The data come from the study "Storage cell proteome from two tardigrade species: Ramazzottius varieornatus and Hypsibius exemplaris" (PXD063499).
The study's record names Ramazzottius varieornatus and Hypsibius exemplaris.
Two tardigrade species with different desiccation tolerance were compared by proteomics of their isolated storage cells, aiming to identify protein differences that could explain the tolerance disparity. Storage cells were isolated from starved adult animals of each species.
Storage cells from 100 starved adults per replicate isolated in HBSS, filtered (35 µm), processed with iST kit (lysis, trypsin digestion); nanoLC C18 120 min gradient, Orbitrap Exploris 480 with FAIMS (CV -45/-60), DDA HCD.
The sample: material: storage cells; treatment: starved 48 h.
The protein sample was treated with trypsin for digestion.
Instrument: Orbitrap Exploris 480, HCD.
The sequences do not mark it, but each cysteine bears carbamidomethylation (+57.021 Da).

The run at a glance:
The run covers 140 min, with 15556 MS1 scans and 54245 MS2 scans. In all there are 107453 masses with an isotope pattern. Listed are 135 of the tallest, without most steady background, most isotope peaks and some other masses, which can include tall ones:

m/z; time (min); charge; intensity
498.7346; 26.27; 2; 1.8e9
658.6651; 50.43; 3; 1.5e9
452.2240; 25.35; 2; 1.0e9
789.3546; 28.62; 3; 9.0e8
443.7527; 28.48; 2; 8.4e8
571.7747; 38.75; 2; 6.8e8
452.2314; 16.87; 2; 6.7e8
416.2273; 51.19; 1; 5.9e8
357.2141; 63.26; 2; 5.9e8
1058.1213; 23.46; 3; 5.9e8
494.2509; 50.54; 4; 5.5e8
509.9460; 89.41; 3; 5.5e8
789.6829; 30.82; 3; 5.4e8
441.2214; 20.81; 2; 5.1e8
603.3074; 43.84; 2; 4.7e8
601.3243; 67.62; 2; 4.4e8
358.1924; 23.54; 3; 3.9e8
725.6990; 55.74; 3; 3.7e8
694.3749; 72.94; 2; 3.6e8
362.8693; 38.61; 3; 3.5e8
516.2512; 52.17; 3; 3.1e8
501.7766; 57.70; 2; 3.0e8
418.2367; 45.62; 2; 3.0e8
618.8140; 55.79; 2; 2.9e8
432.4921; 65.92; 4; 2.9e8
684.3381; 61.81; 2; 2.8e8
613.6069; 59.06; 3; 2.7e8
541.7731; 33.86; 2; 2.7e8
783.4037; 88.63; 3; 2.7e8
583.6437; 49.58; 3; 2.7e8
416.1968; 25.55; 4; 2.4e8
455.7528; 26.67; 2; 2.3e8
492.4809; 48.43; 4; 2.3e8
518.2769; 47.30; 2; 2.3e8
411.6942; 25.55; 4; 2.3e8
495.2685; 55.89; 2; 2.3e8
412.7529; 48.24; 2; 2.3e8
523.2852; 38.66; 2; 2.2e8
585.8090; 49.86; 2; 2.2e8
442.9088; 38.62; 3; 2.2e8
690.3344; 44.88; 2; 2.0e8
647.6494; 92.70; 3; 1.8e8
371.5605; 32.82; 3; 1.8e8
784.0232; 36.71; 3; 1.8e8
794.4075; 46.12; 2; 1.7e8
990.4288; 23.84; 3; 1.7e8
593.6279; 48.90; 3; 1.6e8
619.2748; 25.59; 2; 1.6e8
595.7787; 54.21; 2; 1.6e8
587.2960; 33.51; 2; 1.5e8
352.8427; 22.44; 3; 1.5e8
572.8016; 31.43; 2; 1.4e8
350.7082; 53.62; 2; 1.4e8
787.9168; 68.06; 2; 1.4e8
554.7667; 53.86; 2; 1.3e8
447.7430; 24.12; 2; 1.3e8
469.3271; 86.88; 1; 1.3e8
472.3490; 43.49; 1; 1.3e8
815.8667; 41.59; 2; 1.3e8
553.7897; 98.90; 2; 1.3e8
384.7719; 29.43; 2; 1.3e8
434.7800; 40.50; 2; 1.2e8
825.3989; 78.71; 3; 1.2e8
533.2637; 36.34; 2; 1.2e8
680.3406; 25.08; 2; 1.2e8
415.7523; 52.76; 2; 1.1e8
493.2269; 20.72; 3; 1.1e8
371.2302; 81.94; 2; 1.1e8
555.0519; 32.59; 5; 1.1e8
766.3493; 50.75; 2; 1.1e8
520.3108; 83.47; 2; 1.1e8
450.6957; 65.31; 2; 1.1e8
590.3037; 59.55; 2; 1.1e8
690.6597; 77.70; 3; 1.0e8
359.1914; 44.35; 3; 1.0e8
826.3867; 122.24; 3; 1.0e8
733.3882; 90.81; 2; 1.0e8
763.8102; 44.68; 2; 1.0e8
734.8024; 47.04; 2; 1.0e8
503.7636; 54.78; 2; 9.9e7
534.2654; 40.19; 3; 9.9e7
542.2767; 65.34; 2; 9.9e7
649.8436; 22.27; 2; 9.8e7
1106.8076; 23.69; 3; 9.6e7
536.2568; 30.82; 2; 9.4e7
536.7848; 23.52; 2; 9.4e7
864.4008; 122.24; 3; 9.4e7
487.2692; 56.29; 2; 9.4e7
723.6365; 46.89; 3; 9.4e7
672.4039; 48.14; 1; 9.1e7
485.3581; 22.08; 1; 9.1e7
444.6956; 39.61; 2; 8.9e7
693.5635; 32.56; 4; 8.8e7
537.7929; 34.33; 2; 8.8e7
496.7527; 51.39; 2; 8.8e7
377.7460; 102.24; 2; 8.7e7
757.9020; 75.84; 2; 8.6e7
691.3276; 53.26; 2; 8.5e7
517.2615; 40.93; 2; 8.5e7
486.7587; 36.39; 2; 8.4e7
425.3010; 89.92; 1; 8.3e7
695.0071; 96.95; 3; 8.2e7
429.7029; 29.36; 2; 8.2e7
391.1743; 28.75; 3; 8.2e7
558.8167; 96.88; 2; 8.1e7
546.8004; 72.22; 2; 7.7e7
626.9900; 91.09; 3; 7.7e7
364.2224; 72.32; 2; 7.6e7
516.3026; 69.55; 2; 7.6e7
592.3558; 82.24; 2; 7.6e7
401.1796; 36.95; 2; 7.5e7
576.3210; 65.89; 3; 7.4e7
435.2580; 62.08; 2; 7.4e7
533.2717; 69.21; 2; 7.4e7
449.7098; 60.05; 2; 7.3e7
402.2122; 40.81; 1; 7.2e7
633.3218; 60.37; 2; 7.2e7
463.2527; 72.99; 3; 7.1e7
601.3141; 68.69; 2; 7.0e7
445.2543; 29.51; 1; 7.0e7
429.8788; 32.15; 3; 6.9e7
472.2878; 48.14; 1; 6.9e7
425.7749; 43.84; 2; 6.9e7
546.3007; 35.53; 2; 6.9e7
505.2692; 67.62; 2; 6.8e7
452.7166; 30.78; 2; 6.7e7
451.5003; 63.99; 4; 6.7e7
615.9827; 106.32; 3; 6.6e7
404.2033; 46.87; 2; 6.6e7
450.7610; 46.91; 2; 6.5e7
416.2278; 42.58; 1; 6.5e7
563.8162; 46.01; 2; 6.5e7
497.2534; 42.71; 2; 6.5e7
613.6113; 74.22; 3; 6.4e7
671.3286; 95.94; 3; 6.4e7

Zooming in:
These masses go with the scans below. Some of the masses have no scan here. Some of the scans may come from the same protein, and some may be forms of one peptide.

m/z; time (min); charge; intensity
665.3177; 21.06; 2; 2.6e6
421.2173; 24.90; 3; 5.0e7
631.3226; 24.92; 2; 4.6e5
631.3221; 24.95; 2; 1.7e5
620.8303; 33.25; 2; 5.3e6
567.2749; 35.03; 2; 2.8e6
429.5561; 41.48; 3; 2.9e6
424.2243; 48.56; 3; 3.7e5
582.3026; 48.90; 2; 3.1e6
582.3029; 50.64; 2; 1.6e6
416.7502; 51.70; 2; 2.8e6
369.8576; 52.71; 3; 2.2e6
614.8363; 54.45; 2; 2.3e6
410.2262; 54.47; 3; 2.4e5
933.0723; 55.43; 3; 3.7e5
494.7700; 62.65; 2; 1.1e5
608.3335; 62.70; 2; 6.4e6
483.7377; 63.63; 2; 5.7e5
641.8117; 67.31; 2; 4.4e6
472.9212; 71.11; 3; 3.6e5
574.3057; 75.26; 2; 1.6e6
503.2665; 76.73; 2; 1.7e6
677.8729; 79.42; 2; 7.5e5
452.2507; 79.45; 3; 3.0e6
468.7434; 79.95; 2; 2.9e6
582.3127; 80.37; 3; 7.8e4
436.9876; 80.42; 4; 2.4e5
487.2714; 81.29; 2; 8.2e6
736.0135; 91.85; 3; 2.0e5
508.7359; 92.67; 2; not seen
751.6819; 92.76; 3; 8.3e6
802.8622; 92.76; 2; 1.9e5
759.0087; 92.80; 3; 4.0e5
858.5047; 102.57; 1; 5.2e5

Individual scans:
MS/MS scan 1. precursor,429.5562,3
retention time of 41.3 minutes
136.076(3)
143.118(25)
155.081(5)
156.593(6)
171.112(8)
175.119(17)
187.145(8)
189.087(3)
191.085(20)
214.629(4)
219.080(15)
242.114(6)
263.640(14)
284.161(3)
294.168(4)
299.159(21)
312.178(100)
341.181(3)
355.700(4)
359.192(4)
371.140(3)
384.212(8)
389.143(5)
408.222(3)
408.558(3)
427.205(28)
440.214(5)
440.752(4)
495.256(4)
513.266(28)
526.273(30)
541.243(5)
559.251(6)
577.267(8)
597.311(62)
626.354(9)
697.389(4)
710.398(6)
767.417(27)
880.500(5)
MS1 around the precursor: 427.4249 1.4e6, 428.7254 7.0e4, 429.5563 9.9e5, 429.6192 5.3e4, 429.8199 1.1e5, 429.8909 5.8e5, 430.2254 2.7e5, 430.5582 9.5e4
Leading candidate: M[Oxidation]ASTIGIAVDHR [0.99]
Annotated peaks: int. IG-CO at 143.118, b2-CH4SO at 155.081, y2++ at 156.593, int. IG at 171.112, y1 at 175.119, int. ST at 189.087, a2 at 191.085, b2 at 219.080, b3-CH4SO at 242.114, y4++ at 263.640, y2-H2O at 294.168, y5++ at 299.159, y2 at 312.178, y6++ at 355.700, int. STIG at 359.192, y7++ at 384.212, parent-CH4SO+++ at 408.222, parent-CH4SO+++ isotope at 408.558, y3 at 427.205, y8++ at 440.752, b6-CH4SO at 513.266, y4 at 526.273, b6-H2O at 559.251, b6 at 577.267, y5 at 597.311, b7-CH4SO at 626.354, b8-CH4SO at 697.389, y6 at 710.398, y7 at 767.417, y8 at 880.500

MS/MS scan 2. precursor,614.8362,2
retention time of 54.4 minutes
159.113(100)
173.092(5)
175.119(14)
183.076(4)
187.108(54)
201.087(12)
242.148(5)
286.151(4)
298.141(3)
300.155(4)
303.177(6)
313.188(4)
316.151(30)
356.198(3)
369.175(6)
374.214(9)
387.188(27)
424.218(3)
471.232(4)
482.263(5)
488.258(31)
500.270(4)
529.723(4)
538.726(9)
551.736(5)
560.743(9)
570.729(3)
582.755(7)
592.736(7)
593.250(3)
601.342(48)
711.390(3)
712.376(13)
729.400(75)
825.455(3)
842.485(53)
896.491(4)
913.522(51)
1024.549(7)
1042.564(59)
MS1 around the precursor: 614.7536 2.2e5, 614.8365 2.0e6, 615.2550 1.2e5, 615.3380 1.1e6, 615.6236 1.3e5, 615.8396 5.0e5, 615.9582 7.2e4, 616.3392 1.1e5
Leading candidate: SVEALQLNAQR [0.99]
Annotated peaks: a2 at 159.113, int. EA-CO at 173.092, y1 at 175.119, int. EA-H2O at 183.076, b2 at 187.108, int. EA at 201.087, int. LQ at 242.148, y2-NH3 at 286.151, b3-H2O at 298.141, int. VEA at 300.155, y2 at 303.177, int. ALQ at 313.188, b3 at 316.151, b4-H2O at 369.175, y3 at 374.214, b4 at 387.188, y4-NH3 at 471.232, b5-H2O at 482.263, y4 at 488.258, b5 at 500.270, y5 at 601.342, y6-NH3 at 712.376, y6 at 729.400, y7-NH3 at 825.455, y7 at 842.485, y8-NH3 at 896.491, y8 at 913.522, y9-H2O at 1024.549, y9 at 1042.564

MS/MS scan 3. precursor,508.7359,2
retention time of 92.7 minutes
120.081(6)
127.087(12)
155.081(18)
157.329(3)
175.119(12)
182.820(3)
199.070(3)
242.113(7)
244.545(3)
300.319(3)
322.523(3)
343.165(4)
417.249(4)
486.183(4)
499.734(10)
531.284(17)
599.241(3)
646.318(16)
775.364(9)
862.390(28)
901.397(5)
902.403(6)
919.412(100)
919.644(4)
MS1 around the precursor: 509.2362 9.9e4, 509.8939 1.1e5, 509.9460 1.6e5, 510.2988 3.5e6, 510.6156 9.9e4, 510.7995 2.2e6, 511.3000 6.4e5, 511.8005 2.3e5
Leading candidate: PGSEDNLER [0.99]
Annotated peaks: a2 at 127.087, b2 at 155.081, y1 at 175.119, b3 at 242.113, y3 at 417.249, b5 at 486.183, parent-H2O++ at 499.734, y4 at 531.284, y5 at 646.318, y6 at 775.364, y7 at 862.390, y8-H2O at 901.397, y8-H2O isotope at 902.403, y8 at 919.412

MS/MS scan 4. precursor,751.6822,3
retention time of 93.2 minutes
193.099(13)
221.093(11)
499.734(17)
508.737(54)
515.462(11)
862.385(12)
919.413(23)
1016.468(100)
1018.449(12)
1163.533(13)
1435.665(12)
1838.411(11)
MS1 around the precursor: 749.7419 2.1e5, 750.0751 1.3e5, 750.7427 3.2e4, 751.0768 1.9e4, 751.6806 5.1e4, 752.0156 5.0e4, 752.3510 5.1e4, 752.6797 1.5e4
Leading candidate: GYVDTISPDAAFPGSEDNLER [0.90]
Annotated peaks: a2 at 193.099, b2 at 221.093, y9-H2O++ at 499.734, y9++ at 508.737, y7 at 862.385, y8 at 919.413, y9 at 1016.468, y10 at 1163.533

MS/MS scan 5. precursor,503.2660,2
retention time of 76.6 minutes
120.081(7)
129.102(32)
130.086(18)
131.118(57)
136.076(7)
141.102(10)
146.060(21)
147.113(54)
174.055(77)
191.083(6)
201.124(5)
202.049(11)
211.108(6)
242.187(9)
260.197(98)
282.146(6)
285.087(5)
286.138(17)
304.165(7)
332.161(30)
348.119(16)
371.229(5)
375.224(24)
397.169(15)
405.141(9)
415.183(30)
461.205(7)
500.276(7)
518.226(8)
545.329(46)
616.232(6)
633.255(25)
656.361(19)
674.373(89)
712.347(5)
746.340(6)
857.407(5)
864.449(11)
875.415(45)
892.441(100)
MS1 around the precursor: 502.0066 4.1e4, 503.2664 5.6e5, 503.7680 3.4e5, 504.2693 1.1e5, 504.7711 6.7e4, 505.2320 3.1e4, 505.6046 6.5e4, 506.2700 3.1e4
Leading candidate: IW[Dioxidation]EGLDIK [0.90]
Annotated peaks: y1-H2O at 129.102, y1-NH3 at 130.086, y1 at 147.113, y2-H2O at 242.187, y2 at 260.197, int. GLD at 286.138, a2 at 304.165, b2 at 332.161, int. W[Dioxidation]E at 348.119, y3 at 375.224, int. W[Dioxidation]EG at 405.141, int. EGLD at 415.183, b3 at 461.205, b4 at 518.226, y5 at 545.329, y6-H2O at 656.361, y6 at 674.373, b6 at 746.340, y7-NH3 at 875.415, y7 at 892.441

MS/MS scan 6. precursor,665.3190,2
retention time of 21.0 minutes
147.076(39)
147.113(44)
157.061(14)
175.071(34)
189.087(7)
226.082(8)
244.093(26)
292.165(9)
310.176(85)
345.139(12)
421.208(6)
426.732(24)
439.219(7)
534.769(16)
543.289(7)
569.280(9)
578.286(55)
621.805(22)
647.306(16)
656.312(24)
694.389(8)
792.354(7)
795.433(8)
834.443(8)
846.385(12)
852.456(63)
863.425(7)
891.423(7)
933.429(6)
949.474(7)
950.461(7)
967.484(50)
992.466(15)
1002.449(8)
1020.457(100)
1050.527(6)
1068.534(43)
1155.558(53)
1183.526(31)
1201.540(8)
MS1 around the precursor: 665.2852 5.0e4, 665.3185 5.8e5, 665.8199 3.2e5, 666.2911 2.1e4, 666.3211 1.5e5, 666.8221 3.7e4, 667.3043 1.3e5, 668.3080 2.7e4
Leading candidate: SSSTDGTRVEYK [0.99]
Annotated peaks: a2 at 147.076, y1 at 147.113, b2-H2O at 157.061, b2 at 175.071, int. ST at 189.087, b3-H2O at 244.093, y2-H2O at 292.165, y2 at 310.176, b4-H2O at 345.139, y3-H2O at 421.208, y7++ at 426.732, y3 at 439.219, y9++ at 534.769, y10-H2O++ at 569.280, y10++ at 578.286, y11++ at 621.805, parent-H2O++ at 656.312, y5 at 694.389, b8 at 792.354, y6 at 795.433, y7-H2O at 834.443, y7 at 852.456, a9 at 863.425, b9 at 891.423, y8-H2O at 949.474, y8-NH3 at 950.461, y8 at 967.484, a10 at 992.466, b10-H2O at 1002.449, b10 at 1020.457, y9-H2O at 1050.527, y9 at 1068.534, y10 at 1155.558, b11 at 1183.526

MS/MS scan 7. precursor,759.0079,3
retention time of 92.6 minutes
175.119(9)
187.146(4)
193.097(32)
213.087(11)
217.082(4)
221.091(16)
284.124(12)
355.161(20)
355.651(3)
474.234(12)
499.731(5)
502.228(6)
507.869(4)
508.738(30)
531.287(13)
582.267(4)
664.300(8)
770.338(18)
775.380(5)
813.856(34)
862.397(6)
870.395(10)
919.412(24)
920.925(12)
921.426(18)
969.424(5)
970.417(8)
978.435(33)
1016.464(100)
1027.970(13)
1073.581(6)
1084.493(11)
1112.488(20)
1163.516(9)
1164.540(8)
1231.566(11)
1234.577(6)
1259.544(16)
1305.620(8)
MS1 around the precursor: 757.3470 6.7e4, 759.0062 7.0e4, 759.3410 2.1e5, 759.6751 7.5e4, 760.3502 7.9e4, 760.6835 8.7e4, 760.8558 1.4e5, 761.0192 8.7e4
Relative to scan 4, the neutral mass is about 21.98 Da heavier. The peaks in common include that scan's b2, y7, y8, y9, y9++ and y10.
Leading candidate: GYVDTISPDAAFPGSEDNLER and a sodium ion in place of a proton (+21.982 Da), position not fixed by the fragments [0.90]
Annotated peaks: y1 at 175.119, a2 at 193.097, int. DT at 217.082, b2 at 221.091, y9-H2O++ at 499.731, y9++ at 508.738, y4 at 531.287, y10++ at 582.267, y14++ at 770.338, y15++ at 813.856, y7 at 862.397, y16++ at 870.395, y8 at 919.412, y17++ at 920.925, y17++ isotope at 921.426, y18-H2O++ at 969.424, b9 at 970.417, y18++ at 978.435, y9 at 1016.464, y19++ at 1027.970, a11 at 1084.493, b11 at 1112.488, y10 at 1163.516, a12 at 1231.566, y11 at 1234.577, b12 at 1259.544, y12 at 1305.620

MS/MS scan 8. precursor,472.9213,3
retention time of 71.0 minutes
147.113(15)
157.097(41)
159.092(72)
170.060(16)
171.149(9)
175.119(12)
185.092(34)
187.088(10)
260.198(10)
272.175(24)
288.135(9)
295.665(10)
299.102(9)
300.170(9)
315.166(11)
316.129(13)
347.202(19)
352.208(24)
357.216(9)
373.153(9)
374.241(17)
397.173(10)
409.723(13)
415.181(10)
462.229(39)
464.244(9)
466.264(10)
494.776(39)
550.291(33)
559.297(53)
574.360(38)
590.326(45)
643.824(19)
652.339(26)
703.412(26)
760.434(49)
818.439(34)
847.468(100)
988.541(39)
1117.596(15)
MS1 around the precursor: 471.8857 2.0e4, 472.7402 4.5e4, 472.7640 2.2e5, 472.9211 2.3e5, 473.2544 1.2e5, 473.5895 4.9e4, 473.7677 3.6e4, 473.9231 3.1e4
Leading candidate: IWEGLDIKDTAR [0.99]
Annotated peaks: Imm-W at 159.092, y1 at 175.119, a2 at 272.175, int. WE-CO at 288.135, y5++ at 295.665, b2 at 300.170, int. WE at 316.129, y3 at 347.202, y6++ at 352.208, int. DIK at 357.216, int. WEG at 373.153, y7++ at 409.723, int. EGLD at 415.181, y4 at 462.229, y8++ at 466.264, y9++ at 494.776, y10-H2O++ at 550.291, y10++ at 559.297, y5 at 590.326, y11-NH3++ at 643.824, y11++ at 652.339, y6 at 703.412, y7 at 818.439, y9 at 988.541, y10 at 1117.596

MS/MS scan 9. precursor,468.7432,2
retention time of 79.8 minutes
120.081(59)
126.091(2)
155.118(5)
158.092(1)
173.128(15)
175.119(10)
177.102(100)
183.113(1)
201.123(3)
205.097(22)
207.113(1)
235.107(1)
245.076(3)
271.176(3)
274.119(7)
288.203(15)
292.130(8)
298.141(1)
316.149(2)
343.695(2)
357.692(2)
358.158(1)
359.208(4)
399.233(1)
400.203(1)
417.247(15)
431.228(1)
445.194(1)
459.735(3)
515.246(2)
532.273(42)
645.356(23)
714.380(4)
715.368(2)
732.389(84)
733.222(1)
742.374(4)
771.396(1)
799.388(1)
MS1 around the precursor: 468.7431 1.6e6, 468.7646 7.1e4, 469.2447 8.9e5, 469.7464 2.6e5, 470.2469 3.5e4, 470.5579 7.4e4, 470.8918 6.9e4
Leading candidate: GFSLDELR [0.99]
Annotated peaks: Imm-F at 120.081, y1-NH3 at 158.092, int. SL-CO at 173.128, y1 at 175.119, a2 at 177.102, int. SL-H2O at 183.113, int. SL at 201.123, b2 at 205.097, int. FS-CO at 207.113, int. FS at 235.107, int. DE at 245.076, y2-NH3 at 271.176, b3-H2O at 274.119, y2 at 288.203, b3 at 292.130, int. SLD-H2O at 298.141, int. SLD at 316.149, y6-H2O++ at 357.692, int. LDE at 358.158, y3-H2O at 399.233, y3 at 417.247, y7-H2O++ at 431.228, int. SLDE at 445.194, parent-H2O++ at 459.735, y4-NH3 at 515.246, y4 at 532.273, y5 at 645.356, y6-H2O at 714.380, y6-NH3 at 715.368, y6 at 732.389

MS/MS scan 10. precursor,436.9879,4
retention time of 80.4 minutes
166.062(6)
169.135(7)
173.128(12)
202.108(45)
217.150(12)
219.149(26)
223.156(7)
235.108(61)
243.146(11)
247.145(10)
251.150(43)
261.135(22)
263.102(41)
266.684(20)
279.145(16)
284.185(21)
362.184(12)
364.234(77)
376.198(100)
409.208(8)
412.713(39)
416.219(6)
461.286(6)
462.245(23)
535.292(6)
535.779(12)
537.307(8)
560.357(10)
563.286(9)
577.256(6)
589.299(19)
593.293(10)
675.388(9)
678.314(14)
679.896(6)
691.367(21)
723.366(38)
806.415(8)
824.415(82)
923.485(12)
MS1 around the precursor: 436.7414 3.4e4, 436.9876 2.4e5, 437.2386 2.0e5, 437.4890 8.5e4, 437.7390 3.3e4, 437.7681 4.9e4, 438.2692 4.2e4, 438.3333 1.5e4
Leading candidate: IHLPVDFVTGEKFDK [0.99]
Annotated peaks: int. FV-CO at 219.149, a2 at 223.156, int. DF-CO at 235.108, int. FV at 247.145, b2 at 251.150, int. DF at 263.102, y6++ at 362.184, b3 at 364.234, y3 at 409.208, y7++ at 412.713, b4 at 461.286, y8++ at 462.245, y9++ at 535.779, y4 at 537.307, b5 at 560.357, y10++ at 593.293, b6 at 675.388, y6 at 723.366, y7 at 824.415, y8 at 923.485

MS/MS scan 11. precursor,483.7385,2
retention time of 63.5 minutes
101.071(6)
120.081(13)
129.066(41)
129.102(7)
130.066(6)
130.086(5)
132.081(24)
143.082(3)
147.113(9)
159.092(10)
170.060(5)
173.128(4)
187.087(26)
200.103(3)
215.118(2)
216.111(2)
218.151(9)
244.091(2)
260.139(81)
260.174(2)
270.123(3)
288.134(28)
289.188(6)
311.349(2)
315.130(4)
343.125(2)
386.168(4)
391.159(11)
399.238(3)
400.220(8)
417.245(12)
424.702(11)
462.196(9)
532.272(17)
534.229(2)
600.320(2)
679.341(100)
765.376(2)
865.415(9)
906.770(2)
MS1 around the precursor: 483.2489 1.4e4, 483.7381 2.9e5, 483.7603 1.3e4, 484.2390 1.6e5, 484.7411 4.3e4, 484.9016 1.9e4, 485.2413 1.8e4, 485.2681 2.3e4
Leading candidate: TWFDQAAK [0.99]
Annotated peaks: Imm-Q at 101.071, Imm-F at 120.081, y1-H2O at 129.102, y1-NH3 at 130.086, int. AA at 143.082, y1 at 147.113, Imm-W at 159.092, int. QA at 200.103, y2 at 218.151, int. DQ at 244.091, a2 at 260.139, b2-H2O at 270.123, b2 at 288.134, y3 at 289.188, int. DQA at 315.130, int. DQAA at 386.168, int. FDQ at 391.159, y4-H2O at 399.238, y4-NH3 at 400.220, y4 at 417.245, y7-NH3++ at 424.702, int. FDQA at 462.196, y5 at 532.272, y6 at 679.341, y7 at 865.415

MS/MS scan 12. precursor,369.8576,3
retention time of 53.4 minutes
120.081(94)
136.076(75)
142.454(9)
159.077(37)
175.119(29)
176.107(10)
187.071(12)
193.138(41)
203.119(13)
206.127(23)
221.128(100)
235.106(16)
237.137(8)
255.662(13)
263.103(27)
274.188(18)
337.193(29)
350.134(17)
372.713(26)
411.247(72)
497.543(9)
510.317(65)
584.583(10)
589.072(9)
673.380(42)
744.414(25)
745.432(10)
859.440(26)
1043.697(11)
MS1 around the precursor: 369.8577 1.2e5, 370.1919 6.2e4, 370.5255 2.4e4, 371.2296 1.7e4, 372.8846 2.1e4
Leading candidate: TFDAYVHVR [0.99]
Annotated peaks: Imm-F at 120.081, Imm-Y at 136.076, int. DA-CO at 159.077, y1 at 175.119, int. DA at 187.071, y3++ at 206.127, a2 at 221.128, int. AY at 235.106, int. VH at 237.137, y4++ at 255.662, int. FD at 263.103, y2 at 274.188, y5++ at 337.193, int. DAY at 350.134, y6++ at 372.713, y3 at 411.247, y4 at 510.317, y5 at 673.380, y6 at 744.414, y7 at 859.440

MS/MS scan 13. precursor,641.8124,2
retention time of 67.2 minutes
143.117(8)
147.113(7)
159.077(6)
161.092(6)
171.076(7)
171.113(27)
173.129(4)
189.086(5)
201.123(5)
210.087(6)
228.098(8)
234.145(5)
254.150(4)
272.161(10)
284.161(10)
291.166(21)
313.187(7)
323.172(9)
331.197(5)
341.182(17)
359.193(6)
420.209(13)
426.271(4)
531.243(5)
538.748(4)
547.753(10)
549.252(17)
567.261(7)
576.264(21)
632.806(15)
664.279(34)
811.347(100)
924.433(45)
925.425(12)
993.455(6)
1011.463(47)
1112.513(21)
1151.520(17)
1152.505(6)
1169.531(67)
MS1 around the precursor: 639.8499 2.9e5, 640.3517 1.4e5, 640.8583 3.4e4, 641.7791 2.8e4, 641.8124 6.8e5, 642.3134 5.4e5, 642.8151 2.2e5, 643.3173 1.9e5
Leading candidate: IGTSLFDEEGSK [0.99]
Annotated peaks: a2 at 143.117, y1 at 147.113, int. GT at 159.077, int. TS-CO at 161.092, int. TS-H2O at 171.076, b2 at 171.113, int. SL-CO at 173.129, int. TS at 189.086, int. SL at 201.123, y2 at 234.145, b3-H2O at 254.150, b3 at 272.161, y3 at 291.166, a4 at 331.197, b4-H2O at 341.182, b4 at 359.193, y4 at 420.209, y5-H2O at 531.243, y10-H2O++ at 547.753, y5 at 549.252, y11-H2O++ at 576.264, parent-H2O++ at 632.806, y6 at 664.279, y7 at 811.347, y8 at 924.433, y9-H2O at 993.455, y9 at 1011.463, y10 at 1112.513, y11-H2O at 1151.520, y11-NH3 at 1152.505, y11 at 1169.531

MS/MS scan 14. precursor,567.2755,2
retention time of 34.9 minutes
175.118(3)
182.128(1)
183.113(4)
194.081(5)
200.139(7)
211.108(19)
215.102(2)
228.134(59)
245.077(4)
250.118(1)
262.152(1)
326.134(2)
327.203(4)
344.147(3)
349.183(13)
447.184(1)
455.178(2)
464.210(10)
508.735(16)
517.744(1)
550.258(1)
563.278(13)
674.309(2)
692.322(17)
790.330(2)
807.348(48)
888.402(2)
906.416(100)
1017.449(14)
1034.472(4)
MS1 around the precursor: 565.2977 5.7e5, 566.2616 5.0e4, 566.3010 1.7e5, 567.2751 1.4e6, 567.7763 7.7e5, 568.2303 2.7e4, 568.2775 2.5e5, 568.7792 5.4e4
Leading candidate: VQVDEVDSSR [0.99]
Annotated peaks: y1 at 175.118, a2 at 200.139, b2-NH3 at 211.108, int. VD at 215.102, b2 at 228.134, int. DE at 245.077, y2 at 262.152, int. VDE-H2O at 326.134, b3 at 327.203, int. VDE at 344.147, y3 at 349.183, y4-NH3 at 447.184, y4 at 464.210, y9-H2O++ at 508.735, y9++ at 517.744, y5 at 563.278, y6-H2O at 674.309, y6 at 692.322, y7 at 807.348, y8-H2O at 888.402, y8 at 906.416, y9-NH3 at 1017.449, y9 at 1034.472

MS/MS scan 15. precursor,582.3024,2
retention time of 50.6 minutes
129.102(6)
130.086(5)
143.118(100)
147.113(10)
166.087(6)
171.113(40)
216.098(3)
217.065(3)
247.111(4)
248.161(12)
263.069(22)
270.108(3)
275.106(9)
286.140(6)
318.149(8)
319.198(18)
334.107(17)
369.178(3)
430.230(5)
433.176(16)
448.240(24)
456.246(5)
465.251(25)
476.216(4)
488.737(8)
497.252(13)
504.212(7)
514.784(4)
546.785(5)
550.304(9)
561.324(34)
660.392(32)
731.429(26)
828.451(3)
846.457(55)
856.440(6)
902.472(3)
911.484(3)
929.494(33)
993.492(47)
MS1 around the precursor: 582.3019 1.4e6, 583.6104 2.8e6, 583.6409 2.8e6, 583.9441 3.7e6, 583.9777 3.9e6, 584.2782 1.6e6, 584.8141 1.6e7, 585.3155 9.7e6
Leading candidate: AVM[Oxidation]DAVIEATK [0.99]
Annotated peaks: y1-H2O at 129.102, y1-NH3 at 130.086, a2 at 143.118, y1 at 147.113, b2 at 171.113, int. VM[Oxidation] at 247.111, y2 at 248.161, int. M[Oxidation]D at 263.069, int. DAV at 286.140, b3 at 318.149, y3 at 319.198, int. M[Oxidation]DA at 334.107, b4-CH4SO at 369.178, y4-H2O at 430.230, b4 at 433.176, y4 at 448.240, y9-CH4SO++ at 465.251, a5 at 476.216, y9-NH3++ at 488.737, y9++ at 497.252, b5 at 504.212, y10-CH4SO++ at 514.784, y10++ at 546.785, parent-CH4SO++ at 550.304, y5 at 561.324, y6 at 660.392, y7 at 731.429, y8-H2O at 828.451, y8 at 846.457, y9-CH4SO at 929.494, y9 at 993.492

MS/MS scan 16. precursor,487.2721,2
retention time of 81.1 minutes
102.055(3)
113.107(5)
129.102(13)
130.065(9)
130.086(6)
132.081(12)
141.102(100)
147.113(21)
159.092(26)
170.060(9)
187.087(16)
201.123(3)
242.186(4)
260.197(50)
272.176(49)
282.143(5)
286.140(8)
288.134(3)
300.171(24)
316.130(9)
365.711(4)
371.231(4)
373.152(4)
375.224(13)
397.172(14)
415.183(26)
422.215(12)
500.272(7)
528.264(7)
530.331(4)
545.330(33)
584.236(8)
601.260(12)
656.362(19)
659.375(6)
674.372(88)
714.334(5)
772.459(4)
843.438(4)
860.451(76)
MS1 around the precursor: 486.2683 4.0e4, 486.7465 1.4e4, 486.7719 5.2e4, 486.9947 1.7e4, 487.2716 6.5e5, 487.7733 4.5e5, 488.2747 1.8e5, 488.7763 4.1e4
Relative to scan 5, the neutral mass is about 31.99 Da lighter. The peaks in common include scan 5's y1, y2, y3, y5 and y6. Shifted by that mass: scan 5's b2 to 300.171, y7 to 860.451.
Leading candidate: IWEGLDIK [0.98]
Annotated peaks: Imm-E at 102.055, y1-H2O at 129.102, y1-NH3 at 130.086, y1 at 147.113, Imm-W at 159.092, y2-H2O at 242.186, y2 at 260.197, a2 at 272.176, int. GLD at 286.140, int. WE-CO at 288.134, b2 at 300.171, int. WE at 316.130, int. WEG at 373.152, y3 at 375.224, int. EGLD at 415.183, y7-NH3++ at 422.215, y5 at 545.330, y6-H2O at 656.362, y6 at 674.372, y7 at 860.451

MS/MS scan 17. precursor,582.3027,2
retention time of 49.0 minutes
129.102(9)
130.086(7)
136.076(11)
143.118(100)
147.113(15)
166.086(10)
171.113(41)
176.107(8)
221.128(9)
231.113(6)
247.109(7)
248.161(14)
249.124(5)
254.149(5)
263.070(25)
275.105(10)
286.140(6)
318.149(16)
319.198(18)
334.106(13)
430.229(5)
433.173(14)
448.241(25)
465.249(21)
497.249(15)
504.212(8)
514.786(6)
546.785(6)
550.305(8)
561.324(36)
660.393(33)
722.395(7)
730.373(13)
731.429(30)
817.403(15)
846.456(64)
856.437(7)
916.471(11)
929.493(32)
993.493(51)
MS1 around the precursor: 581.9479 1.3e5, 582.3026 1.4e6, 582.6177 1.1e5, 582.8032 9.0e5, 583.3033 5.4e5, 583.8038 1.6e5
Same precursor as scan 15, but 2 min earlier. Shared peaks include that scan's y4, y5, y6, y7, y8, y9, y9++ and y10++.
Leading candidate: AVM[Oxidation]DAVIEATK [0.99]
Annotated peaks: y1-H2O at 129.102, y1-NH3 at 130.086, a2 at 143.118, y1 at 147.113, b2 at 171.113, int. VM[Oxidation] at 247.109, y2 at 248.161, b3-CH4SO at 254.149, int. M[Oxidation]D at 263.070, int. DAV at 286.140, b3 at 318.149, y3 at 319.198, int. M[Oxidation]DA at 334.106, y4-H2O at 430.229, b4 at 433.173, y4 at 448.241, y9-CH4SO++ at 465.249, y9++ at 497.249, b5 at 504.212, y10-CH4SO++ at 514.786, y10++ at 546.785, parent-CH4SO++ at 550.305, y5 at 561.324, y6 at 660.393, y7 at 731.429, y8 at 846.456, y9-CH4SO at 929.493, y9 at 993.493

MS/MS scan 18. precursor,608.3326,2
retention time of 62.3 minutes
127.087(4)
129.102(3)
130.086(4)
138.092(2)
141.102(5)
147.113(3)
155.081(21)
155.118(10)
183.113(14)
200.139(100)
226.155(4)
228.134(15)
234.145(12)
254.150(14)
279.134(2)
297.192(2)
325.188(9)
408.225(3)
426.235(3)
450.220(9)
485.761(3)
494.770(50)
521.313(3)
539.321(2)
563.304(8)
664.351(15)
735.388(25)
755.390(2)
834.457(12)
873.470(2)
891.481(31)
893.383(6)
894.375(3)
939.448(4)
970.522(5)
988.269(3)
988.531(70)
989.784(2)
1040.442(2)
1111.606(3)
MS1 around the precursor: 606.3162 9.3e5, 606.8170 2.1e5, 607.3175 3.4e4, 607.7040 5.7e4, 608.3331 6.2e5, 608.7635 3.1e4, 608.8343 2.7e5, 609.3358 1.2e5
Leading candidate: NLPGVATLSESK [0.99]
Annotated peaks: int. PG-CO at 127.087, y1-H2O at 129.102, y1-NH3 at 130.086, y1 at 147.113, int. PG at 155.081, a2 at 200.139, b2 at 228.134, y2 at 234.145, int. PGV at 254.150, a3 at 297.192, b3 at 325.188, int. PGVAT at 426.235, y4 at 450.220, y10-H2O++ at 485.761, y10++ at 494.770, int. PGVATL at 539.321, y5 at 563.304, y6 at 664.351, y7 at 735.388, y8 at 834.457, y9-H2O at 873.470, y9 at 891.481, y10-H2O at 970.522, y10 at 988.531

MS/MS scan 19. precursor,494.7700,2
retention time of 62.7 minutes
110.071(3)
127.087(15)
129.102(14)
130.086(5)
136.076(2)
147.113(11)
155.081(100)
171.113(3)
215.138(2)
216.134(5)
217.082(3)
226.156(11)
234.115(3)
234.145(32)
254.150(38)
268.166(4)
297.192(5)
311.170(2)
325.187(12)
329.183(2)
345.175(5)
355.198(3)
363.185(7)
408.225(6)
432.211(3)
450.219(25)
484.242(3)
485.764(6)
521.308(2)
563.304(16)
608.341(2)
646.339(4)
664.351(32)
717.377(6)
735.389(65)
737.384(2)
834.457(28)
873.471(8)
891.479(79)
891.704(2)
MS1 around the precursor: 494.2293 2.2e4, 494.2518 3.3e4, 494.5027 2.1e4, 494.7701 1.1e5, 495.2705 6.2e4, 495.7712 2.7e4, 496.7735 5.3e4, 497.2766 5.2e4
Against scan 18, the neutral mass is about 227.13 Da lighter. The peaks in common include scan 18's y1, y2, y4, y5, y6, y7, y8 and y9.
Leading candidate: PGVATLSESK [0.99]
Annotated peaks: a2 at 127.087, y1-H2O at 129.102, y1-NH3 at 130.086, y1 at 147.113, b2 at 155.081, int. VA at 171.113, int. TL at 215.138, y2-H2O at 216.134, int. SE at 217.082, a3 at 226.156, y2 at 234.145, b3 at 254.150, a4 at 297.192, b4 at 325.187, int. GVAT at 329.183, y3-H2O at 345.175, y3 at 363.185, b5-H2O at 408.225, y4-H2O at 432.211, y4 at 450.219, parent-H2O++ at 485.764, b6-H2O at 521.308, y5 at 563.304, b7-H2O at 608.341, y6-H2O at 646.339, y6 at 664.351, y7-H2O at 717.377, y7 at 735.389, b8-H2O at 737.384, y8 at 834.457, y9-H2O at 873.471, y9 at 891.479

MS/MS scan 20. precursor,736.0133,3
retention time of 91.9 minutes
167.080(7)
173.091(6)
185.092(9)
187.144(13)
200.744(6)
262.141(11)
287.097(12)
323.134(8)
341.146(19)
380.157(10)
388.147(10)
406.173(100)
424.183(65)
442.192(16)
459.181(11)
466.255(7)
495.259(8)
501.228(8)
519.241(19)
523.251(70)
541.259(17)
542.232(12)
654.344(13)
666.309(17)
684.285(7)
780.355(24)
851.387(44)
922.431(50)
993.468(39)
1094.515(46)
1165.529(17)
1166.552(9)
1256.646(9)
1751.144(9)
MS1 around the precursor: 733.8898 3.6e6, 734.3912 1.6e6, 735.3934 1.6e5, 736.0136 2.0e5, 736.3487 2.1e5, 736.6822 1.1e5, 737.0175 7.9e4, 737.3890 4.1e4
Leading candidate: [Gln->pyro-Glu]-QGATTVIGGGDTATAAANFGAEDK [0.99]
Annotated peaks: int. AT at 173.091, y2 at 262.141, int. GGGD at 287.097, b4-H2O at 323.134, b4 at 341.146, b5-H2O at 424.183, b5 at 442.192, y5-H2O at 501.228, y5 at 519.241, b6-H2O at 523.251, b6 at 541.259, b7 at 654.344, y6 at 666.309, y7 at 780.355, y8 at 851.387, y9 at 922.431, y10 at 993.468, y11 at 1094.515, y12 at 1165.529

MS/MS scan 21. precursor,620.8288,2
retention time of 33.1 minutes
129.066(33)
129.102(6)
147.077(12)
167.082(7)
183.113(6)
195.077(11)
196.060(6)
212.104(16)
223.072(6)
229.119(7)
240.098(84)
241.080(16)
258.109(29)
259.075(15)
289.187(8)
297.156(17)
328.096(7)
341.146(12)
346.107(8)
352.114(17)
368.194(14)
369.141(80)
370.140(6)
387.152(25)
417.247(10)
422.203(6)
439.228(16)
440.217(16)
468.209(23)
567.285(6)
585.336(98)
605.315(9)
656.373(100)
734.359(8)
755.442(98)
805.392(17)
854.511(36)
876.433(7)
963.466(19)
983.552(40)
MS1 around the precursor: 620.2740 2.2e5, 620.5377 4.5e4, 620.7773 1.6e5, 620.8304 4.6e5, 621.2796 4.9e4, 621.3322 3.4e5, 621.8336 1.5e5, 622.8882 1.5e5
Leading candidate: EQEVVAPAQAAK [0.99]
Annotated peaks: y1-H2O at 129.102, int. EV at 229.119, b2-H2O at 240.098, b2-NH3 at 241.080, b2 at 258.109, y3 at 289.187, int. PAQ at 297.156, int. APAQ at 368.194, b3-H2O at 369.141, b3 at 387.152, y4 at 417.247, int. PAQAA at 439.228, b4-H2O at 468.209, y6 at 585.336, y7 at 656.373, y8 at 755.442, y9 at 854.511, y10 at 983.552
Looks chimeric with: EM[Oxidation]SAAETELDK (2+), giving y5 at 605.315, y6 at 734.359, y7 at 805.392, y8 at 876.433, y9 at 963.466

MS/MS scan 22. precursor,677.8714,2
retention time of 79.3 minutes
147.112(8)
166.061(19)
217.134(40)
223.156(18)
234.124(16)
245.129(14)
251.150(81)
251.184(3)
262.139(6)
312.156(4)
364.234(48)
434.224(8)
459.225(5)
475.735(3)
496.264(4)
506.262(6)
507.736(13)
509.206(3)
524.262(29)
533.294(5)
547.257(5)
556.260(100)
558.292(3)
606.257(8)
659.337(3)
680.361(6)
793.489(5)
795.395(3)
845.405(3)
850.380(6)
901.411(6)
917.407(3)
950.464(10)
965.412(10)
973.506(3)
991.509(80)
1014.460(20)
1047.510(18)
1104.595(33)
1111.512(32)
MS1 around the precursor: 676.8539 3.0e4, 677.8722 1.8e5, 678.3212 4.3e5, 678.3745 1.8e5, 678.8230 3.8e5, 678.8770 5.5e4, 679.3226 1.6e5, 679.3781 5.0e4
Against scan 10, this peptide measures about 390.19 Da lighter. Recurring here: scan 10's b2 and b3. Moved by the same mass: scan 10's y4 to 147.112 (y1 here), y7 to 434.224 (y4 here), y8 to 533.294 (y5 here).
Leading candidate: IHLPVDFVTGEK [0.99]
Annotated peaks: y1 at 147.112, a2 at 223.156, b2 at 251.150, int. PVD at 312.156, b3 at 364.234, y4 at 434.224, int. PVDF at 459.225, y5 at 533.294, int. PVDFV at 558.292, int. PVDFVT at 659.337, y6 at 680.361, y7 at 795.395, y9-H2O at 973.506, y9 at 991.509, y10 at 1104.595

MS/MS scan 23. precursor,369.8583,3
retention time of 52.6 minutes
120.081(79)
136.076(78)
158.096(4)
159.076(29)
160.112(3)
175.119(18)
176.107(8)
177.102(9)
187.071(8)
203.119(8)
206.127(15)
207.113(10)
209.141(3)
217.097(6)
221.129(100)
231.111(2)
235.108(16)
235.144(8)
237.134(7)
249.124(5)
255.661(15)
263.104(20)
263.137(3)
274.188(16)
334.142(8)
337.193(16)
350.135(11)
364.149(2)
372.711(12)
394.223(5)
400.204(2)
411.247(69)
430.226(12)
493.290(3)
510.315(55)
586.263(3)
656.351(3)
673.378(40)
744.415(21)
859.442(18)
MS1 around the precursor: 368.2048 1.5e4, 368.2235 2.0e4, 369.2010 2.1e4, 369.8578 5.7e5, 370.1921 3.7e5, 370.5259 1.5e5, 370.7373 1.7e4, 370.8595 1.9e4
The same precursor as scan 12. Shared peaks include that scan's y3++, y4, y4++, y5, y5++, y6, y6++ and y7.
Leading candidate: TFDAYVHVR [0.99]
Annotated peaks: Imm-F at 120.081, Imm-Y at 136.076, int. DA-CO at 159.076, y1 at 175.119, int. DA at 187.071, y3++ at 206.127, int. AY-CO at 207.113, int. VH-CO at 209.141, a2 at 221.129, b2-H2O at 231.111, int. AY at 235.108, int. YV-CO at 235.144, int. VH at 237.134, b2 at 249.124, y4++ at 255.661, int. FD at 263.104, int. YV at 263.137, y2 at 274.188, int. FDA at 334.142, y5++ at 337.193, int. DAY at 350.135, b3 at 364.149, y6++ at 372.711, y3-NH3 at 394.223, y3 at 411.247, y7++ at 430.226, y4-NH3 at 493.290, y4 at 510.315, y5-NH3 at 656.351, y5 at 673.378, y6 at 744.415, y7 at 859.442

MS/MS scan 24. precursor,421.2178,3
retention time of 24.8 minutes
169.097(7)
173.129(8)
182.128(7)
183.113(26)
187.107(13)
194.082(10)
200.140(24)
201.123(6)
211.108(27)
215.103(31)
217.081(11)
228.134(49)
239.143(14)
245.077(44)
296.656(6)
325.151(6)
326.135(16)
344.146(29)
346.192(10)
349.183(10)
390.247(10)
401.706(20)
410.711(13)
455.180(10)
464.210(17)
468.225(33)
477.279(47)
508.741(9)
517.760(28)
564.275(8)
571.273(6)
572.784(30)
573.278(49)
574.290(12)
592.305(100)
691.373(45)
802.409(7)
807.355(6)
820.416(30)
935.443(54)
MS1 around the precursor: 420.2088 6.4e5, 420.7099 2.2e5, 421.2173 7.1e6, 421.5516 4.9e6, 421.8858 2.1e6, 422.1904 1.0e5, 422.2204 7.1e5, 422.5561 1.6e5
Relative to scan 14, this peptide measures about 128.10 Da heavier. The peaks in common include scan 14's b2. Moved by the same mass: scan 14's y2 to 390.247 (y3 here), y3 to 477.279 (y4 here), y4 to 592.305 (y5 here), y5 to 691.373 (y6 here), y6 to 820.416 (y7 here).
Leading candidate: VQVDEVDSSRK [0.99]
Annotated peaks: int. VD-CO at 187.107, a2 at 200.140, b2-NH3 at 211.108, int. VD at 215.103, int. DE-CO at 217.081, b2 at 228.134, y4++ at 239.143, int. DE at 245.077, y5++ at 296.656, int. VDE-H2O at 326.135, int. VDE at 344.146, y6++ at 346.192, y3 at 390.247, y7-H2O++ at 401.706, y7++ at 410.711, y8++ at 468.225, y4 at 477.279, y9++ at 517.760, b5 at 571.273, y10-H2O++ at 572.784, y10-NH3++ at 573.278, y5-H2O at 574.290, y5 at 592.305, y6 at 691.373, y7-H2O at 802.409, y7 at 820.416, y8 at 935.443

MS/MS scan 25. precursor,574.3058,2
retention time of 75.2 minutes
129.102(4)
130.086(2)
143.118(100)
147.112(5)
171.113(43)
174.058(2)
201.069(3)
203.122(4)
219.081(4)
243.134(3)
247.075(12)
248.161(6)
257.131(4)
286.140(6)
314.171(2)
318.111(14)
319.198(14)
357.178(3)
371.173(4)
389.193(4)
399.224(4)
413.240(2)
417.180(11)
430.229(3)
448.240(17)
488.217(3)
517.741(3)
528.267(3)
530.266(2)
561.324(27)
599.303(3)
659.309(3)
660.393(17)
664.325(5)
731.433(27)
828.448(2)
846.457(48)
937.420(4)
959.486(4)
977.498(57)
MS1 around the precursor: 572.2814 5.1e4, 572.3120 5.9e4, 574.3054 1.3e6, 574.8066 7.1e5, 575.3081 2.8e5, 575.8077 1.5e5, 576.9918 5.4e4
Against scan 15, the neutral mass is about 15.99 Da lighter. The peaks in common include scan 15's y1, y2, y3, y4, y5, y6, y7 and y8. Shifted by that mass: scan 15's b4 to 417.180, b5 to 488.217, y9 to 977.498.
Leading candidate: AVMDAVIEATK [0.99]
Annotated peaks: y1-H2O at 129.102, y1-NH3 at 130.086, a2 at 143.118, y1 at 147.112, b2 at 171.113, int. MD-CO at 219.081, int. IE at 243.134, int. MD at 247.075, y2 at 248.161, int. DAV at 286.140, int. IEA at 314.171, int. MDA at 318.111, y3 at 319.198, int. DAVI at 399.224, int. AVIE at 413.240, b4 at 417.180, y4-H2O at 430.229, y4 at 448.240, b5 at 488.217, y5 at 561.324, y6 at 660.393, y7 at 731.433, y8-H2O at 828.448, y8 at 846.457, y9-H2O at 959.486, y9 at 977.498

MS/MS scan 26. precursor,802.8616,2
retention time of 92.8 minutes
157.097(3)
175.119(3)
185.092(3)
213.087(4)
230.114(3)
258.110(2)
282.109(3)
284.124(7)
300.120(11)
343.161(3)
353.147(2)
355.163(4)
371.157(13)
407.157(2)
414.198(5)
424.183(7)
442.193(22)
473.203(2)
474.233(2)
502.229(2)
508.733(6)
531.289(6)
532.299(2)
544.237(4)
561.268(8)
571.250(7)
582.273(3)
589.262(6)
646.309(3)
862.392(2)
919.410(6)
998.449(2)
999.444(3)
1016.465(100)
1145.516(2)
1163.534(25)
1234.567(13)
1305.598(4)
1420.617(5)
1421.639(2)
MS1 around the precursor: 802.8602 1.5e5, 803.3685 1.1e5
Relative to scan 3, the neutral mass is about 588.25 Da heavier. Shared peaks include that scan's y1, y4, y5, y7 and y8.
Leading candidate: SPDAAFPGSEDNLER [0.99]
Annotated peaks: a2 at 157.097, y1 at 175.119, b2 at 185.092, int. PD at 213.087, int. DAA at 258.110, b3-H2O at 282.109, int. PDA at 284.124, b3 at 300.120, a4 at 343.161, b4-H2O at 353.147, int. PDAA at 355.163, b4 at 371.157, a5 at 414.198, b5-H2O at 424.183, b5 at 442.193, int. PDAAF at 502.229, y9++ at 508.733, y4 at 531.289, a6 at 561.268, b6-H2O at 571.250, y10++ at 582.273, b6 at 589.262, y5 at 646.309, y7 at 862.392, y8 at 919.410, y9-H2O at 998.449, y9-NH3 at 999.444, y9 at 1016.465, y10-H2O at 1145.516, y10 at 1163.534, y11 at 1234.567, y12 at 1305.598

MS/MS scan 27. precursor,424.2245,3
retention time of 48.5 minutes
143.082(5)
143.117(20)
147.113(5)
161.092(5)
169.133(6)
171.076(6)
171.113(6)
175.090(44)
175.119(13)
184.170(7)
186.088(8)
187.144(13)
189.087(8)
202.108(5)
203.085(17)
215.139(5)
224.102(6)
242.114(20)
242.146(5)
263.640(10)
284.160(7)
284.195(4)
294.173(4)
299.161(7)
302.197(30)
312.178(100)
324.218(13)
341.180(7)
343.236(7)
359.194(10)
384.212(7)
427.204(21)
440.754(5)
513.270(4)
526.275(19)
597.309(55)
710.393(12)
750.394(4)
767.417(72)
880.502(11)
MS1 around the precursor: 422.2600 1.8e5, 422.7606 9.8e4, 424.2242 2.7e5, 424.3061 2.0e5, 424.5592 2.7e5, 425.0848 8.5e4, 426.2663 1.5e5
Compared with scan 1, this peptide measures about 16.00 Da lighter. The peaks in common include scan 1's y4++, y5, y5++, y6, y7, y7++, y8 and y8++. Shifted by that mass: scan 1's b2 to 203.085.
Leading candidate: MASTIGIAVDHR [0.99]
Annotated peaks: int. IG-CO at 143.117, int. ST-CO at 161.092, int. ST-H2O at 171.076, int. IG at 171.113, a2 at 175.090, y1 at 175.119, int. TI-CO at 187.144, int. ST at 189.087, b2 at 203.085, int. TI at 215.139, y4++ at 263.640, int. IGI at 284.195, y5++ at 299.161, y2 at 312.178, int. STIG at 359.194, y7++ at 384.212, y3 at 427.204, y8++ at 440.754, y4 at 526.275, y5 at 597.309, y6 at 710.393, y7-NH3 at 750.394, y7 at 767.417, y8 at 880.502

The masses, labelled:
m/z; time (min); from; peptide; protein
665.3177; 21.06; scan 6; SSSTDGTRVEYK; Lipoprotein (A0A1D1VUA9)
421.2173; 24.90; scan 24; VQVDEVDSSRK; Lipoprotein (A0A1D1VUA9)
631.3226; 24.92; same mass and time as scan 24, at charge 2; VQVDEVDSSRK; Lipoprotein (A0A1D1VUA9)
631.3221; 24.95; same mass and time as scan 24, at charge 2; VQVDEVDSSRK; Lipoprotein (A0A1D1VUA9)
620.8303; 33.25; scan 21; EQEVVAPAQAAK; 60S ribosomal protein L13 (A0A1D1W604)
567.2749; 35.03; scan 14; VQVDEVDSSR; Lipoprotein (A0A1D1VUA9)
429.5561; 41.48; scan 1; M[Oxidation]ASTIGIAVDHR; 60S ribosomal protein L13 (A0A1D1W604)
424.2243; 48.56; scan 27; MASTIGIAVDHR; 60S ribosomal protein L13 (A0A1D1W604)
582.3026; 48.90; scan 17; AVM[Oxidation]DAVIEATK; Phosphoglycerate kinase (A0A1D1W2I0)
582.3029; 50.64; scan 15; AVM[Oxidation]DAVIEATK; Phosphoglycerate kinase (A0A1D1W2I0)
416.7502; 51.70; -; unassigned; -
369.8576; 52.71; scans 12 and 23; TFDAYVHVR; 60S ribosomal protein L13 (A0A1D1W604)
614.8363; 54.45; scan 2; SVEALQLNAQR; 60S ribosomal protein L13 (A0A1D1W604)
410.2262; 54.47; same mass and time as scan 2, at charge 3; SVEALQLNAQR; 60S ribosomal protein L13 (A0A1D1W604)
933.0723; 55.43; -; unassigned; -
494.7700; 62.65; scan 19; PGVATLSESK; Phosphoglycerate kinase (A0A1D1W2I0)
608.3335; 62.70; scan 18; NLPGVATLSESK; Phosphoglycerate kinase (A0A1D1W2I0)
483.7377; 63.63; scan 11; TWFDQAAK; 60S ribosomal protein L13 (A0A1D1W604)
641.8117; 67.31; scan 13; IGTSLFDEEGSK; Phosphoglycerate kinase (A0A1D1W2I0)
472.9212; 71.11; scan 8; IWEGLDIKDTAR; Lipoprotein (A0A1D1VUA9)
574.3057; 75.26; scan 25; AVMDAVIEATK; Phosphoglycerate kinase (A0A1D1W2I0)
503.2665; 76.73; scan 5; IW[Dioxidation]EGLDIK; Lipoprotein (A0A1D1VUA9)
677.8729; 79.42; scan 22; IHLPVDFVTGEK; Phosphoglycerate kinase (A0A1D1W2I0)
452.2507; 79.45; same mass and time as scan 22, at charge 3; IHLPVDFVTGEK; Phosphoglycerate kinase (A0A1D1W2I0)
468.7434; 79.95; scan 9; GFSLDELR; 60S ribosomal protein L13 (A0A1D1W604)
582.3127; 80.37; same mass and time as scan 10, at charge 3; IHLPVDFVTGEKFDK; Phosphoglycerate kinase (A0A1D1W2I0)
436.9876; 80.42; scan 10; IHLPVDFVTGEKFDK; Phosphoglycerate kinase (A0A1D1W2I0)
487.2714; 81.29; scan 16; IWEGLDIK; Lipoprotein (A0A1D1VUA9)
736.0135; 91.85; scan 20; [Gln->pyro-Glu]-QGATTVIGGGDTATAAANFGAEDK; Phosphoglycerate kinase (A0A1D1W2I0)
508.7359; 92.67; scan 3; PGSEDNLER; Lipoprotein (A0A1D1VUA9)
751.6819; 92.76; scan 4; GYVDTISPDAAFPGSEDNLER; Lipoprotein (A0A1D1VUA9)
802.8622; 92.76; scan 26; SPDAAFPGSEDNLER; Lipoprotein (A0A1D1VUA9)
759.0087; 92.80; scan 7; GYVDTISPDAAFPGSEDNLER with a sodium ion in place of a proton (+21.982 Da); the site is not settled; Lipoprotein (A0A1D1VUA9)
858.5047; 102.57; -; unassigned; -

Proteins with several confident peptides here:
- Scans 1, 2, 9, 11, 12, 21, 23 and 27: 6 peptides of 60S ribosomal protein L13 (RvY_18498-1, A0A1D1W604). These scans cover residues 23-30, 73-80, 88-99, 104-114, 175-183 and 203-214 of its 237 residues.
- Scans 3, 4, 5, 6, 7, 8, 14, 16, 24 and 26: 8 peptides of Lipoprotein (RvY_12766-1, A0A1D1VUA9). These scans cover residues 23-34, 62-82, 86-97 and 118-128 of its 185 residues.
- Scans 10, 13, 15, 17, 18, 19, 20, 22 and 25: 7 peptides of Phosphoglycerate kinase (RvY_17552-1, A0A1D1W2I0). These scans cover residues 391-402, 418-432, 492-526 and 545-556 of its 556 residues.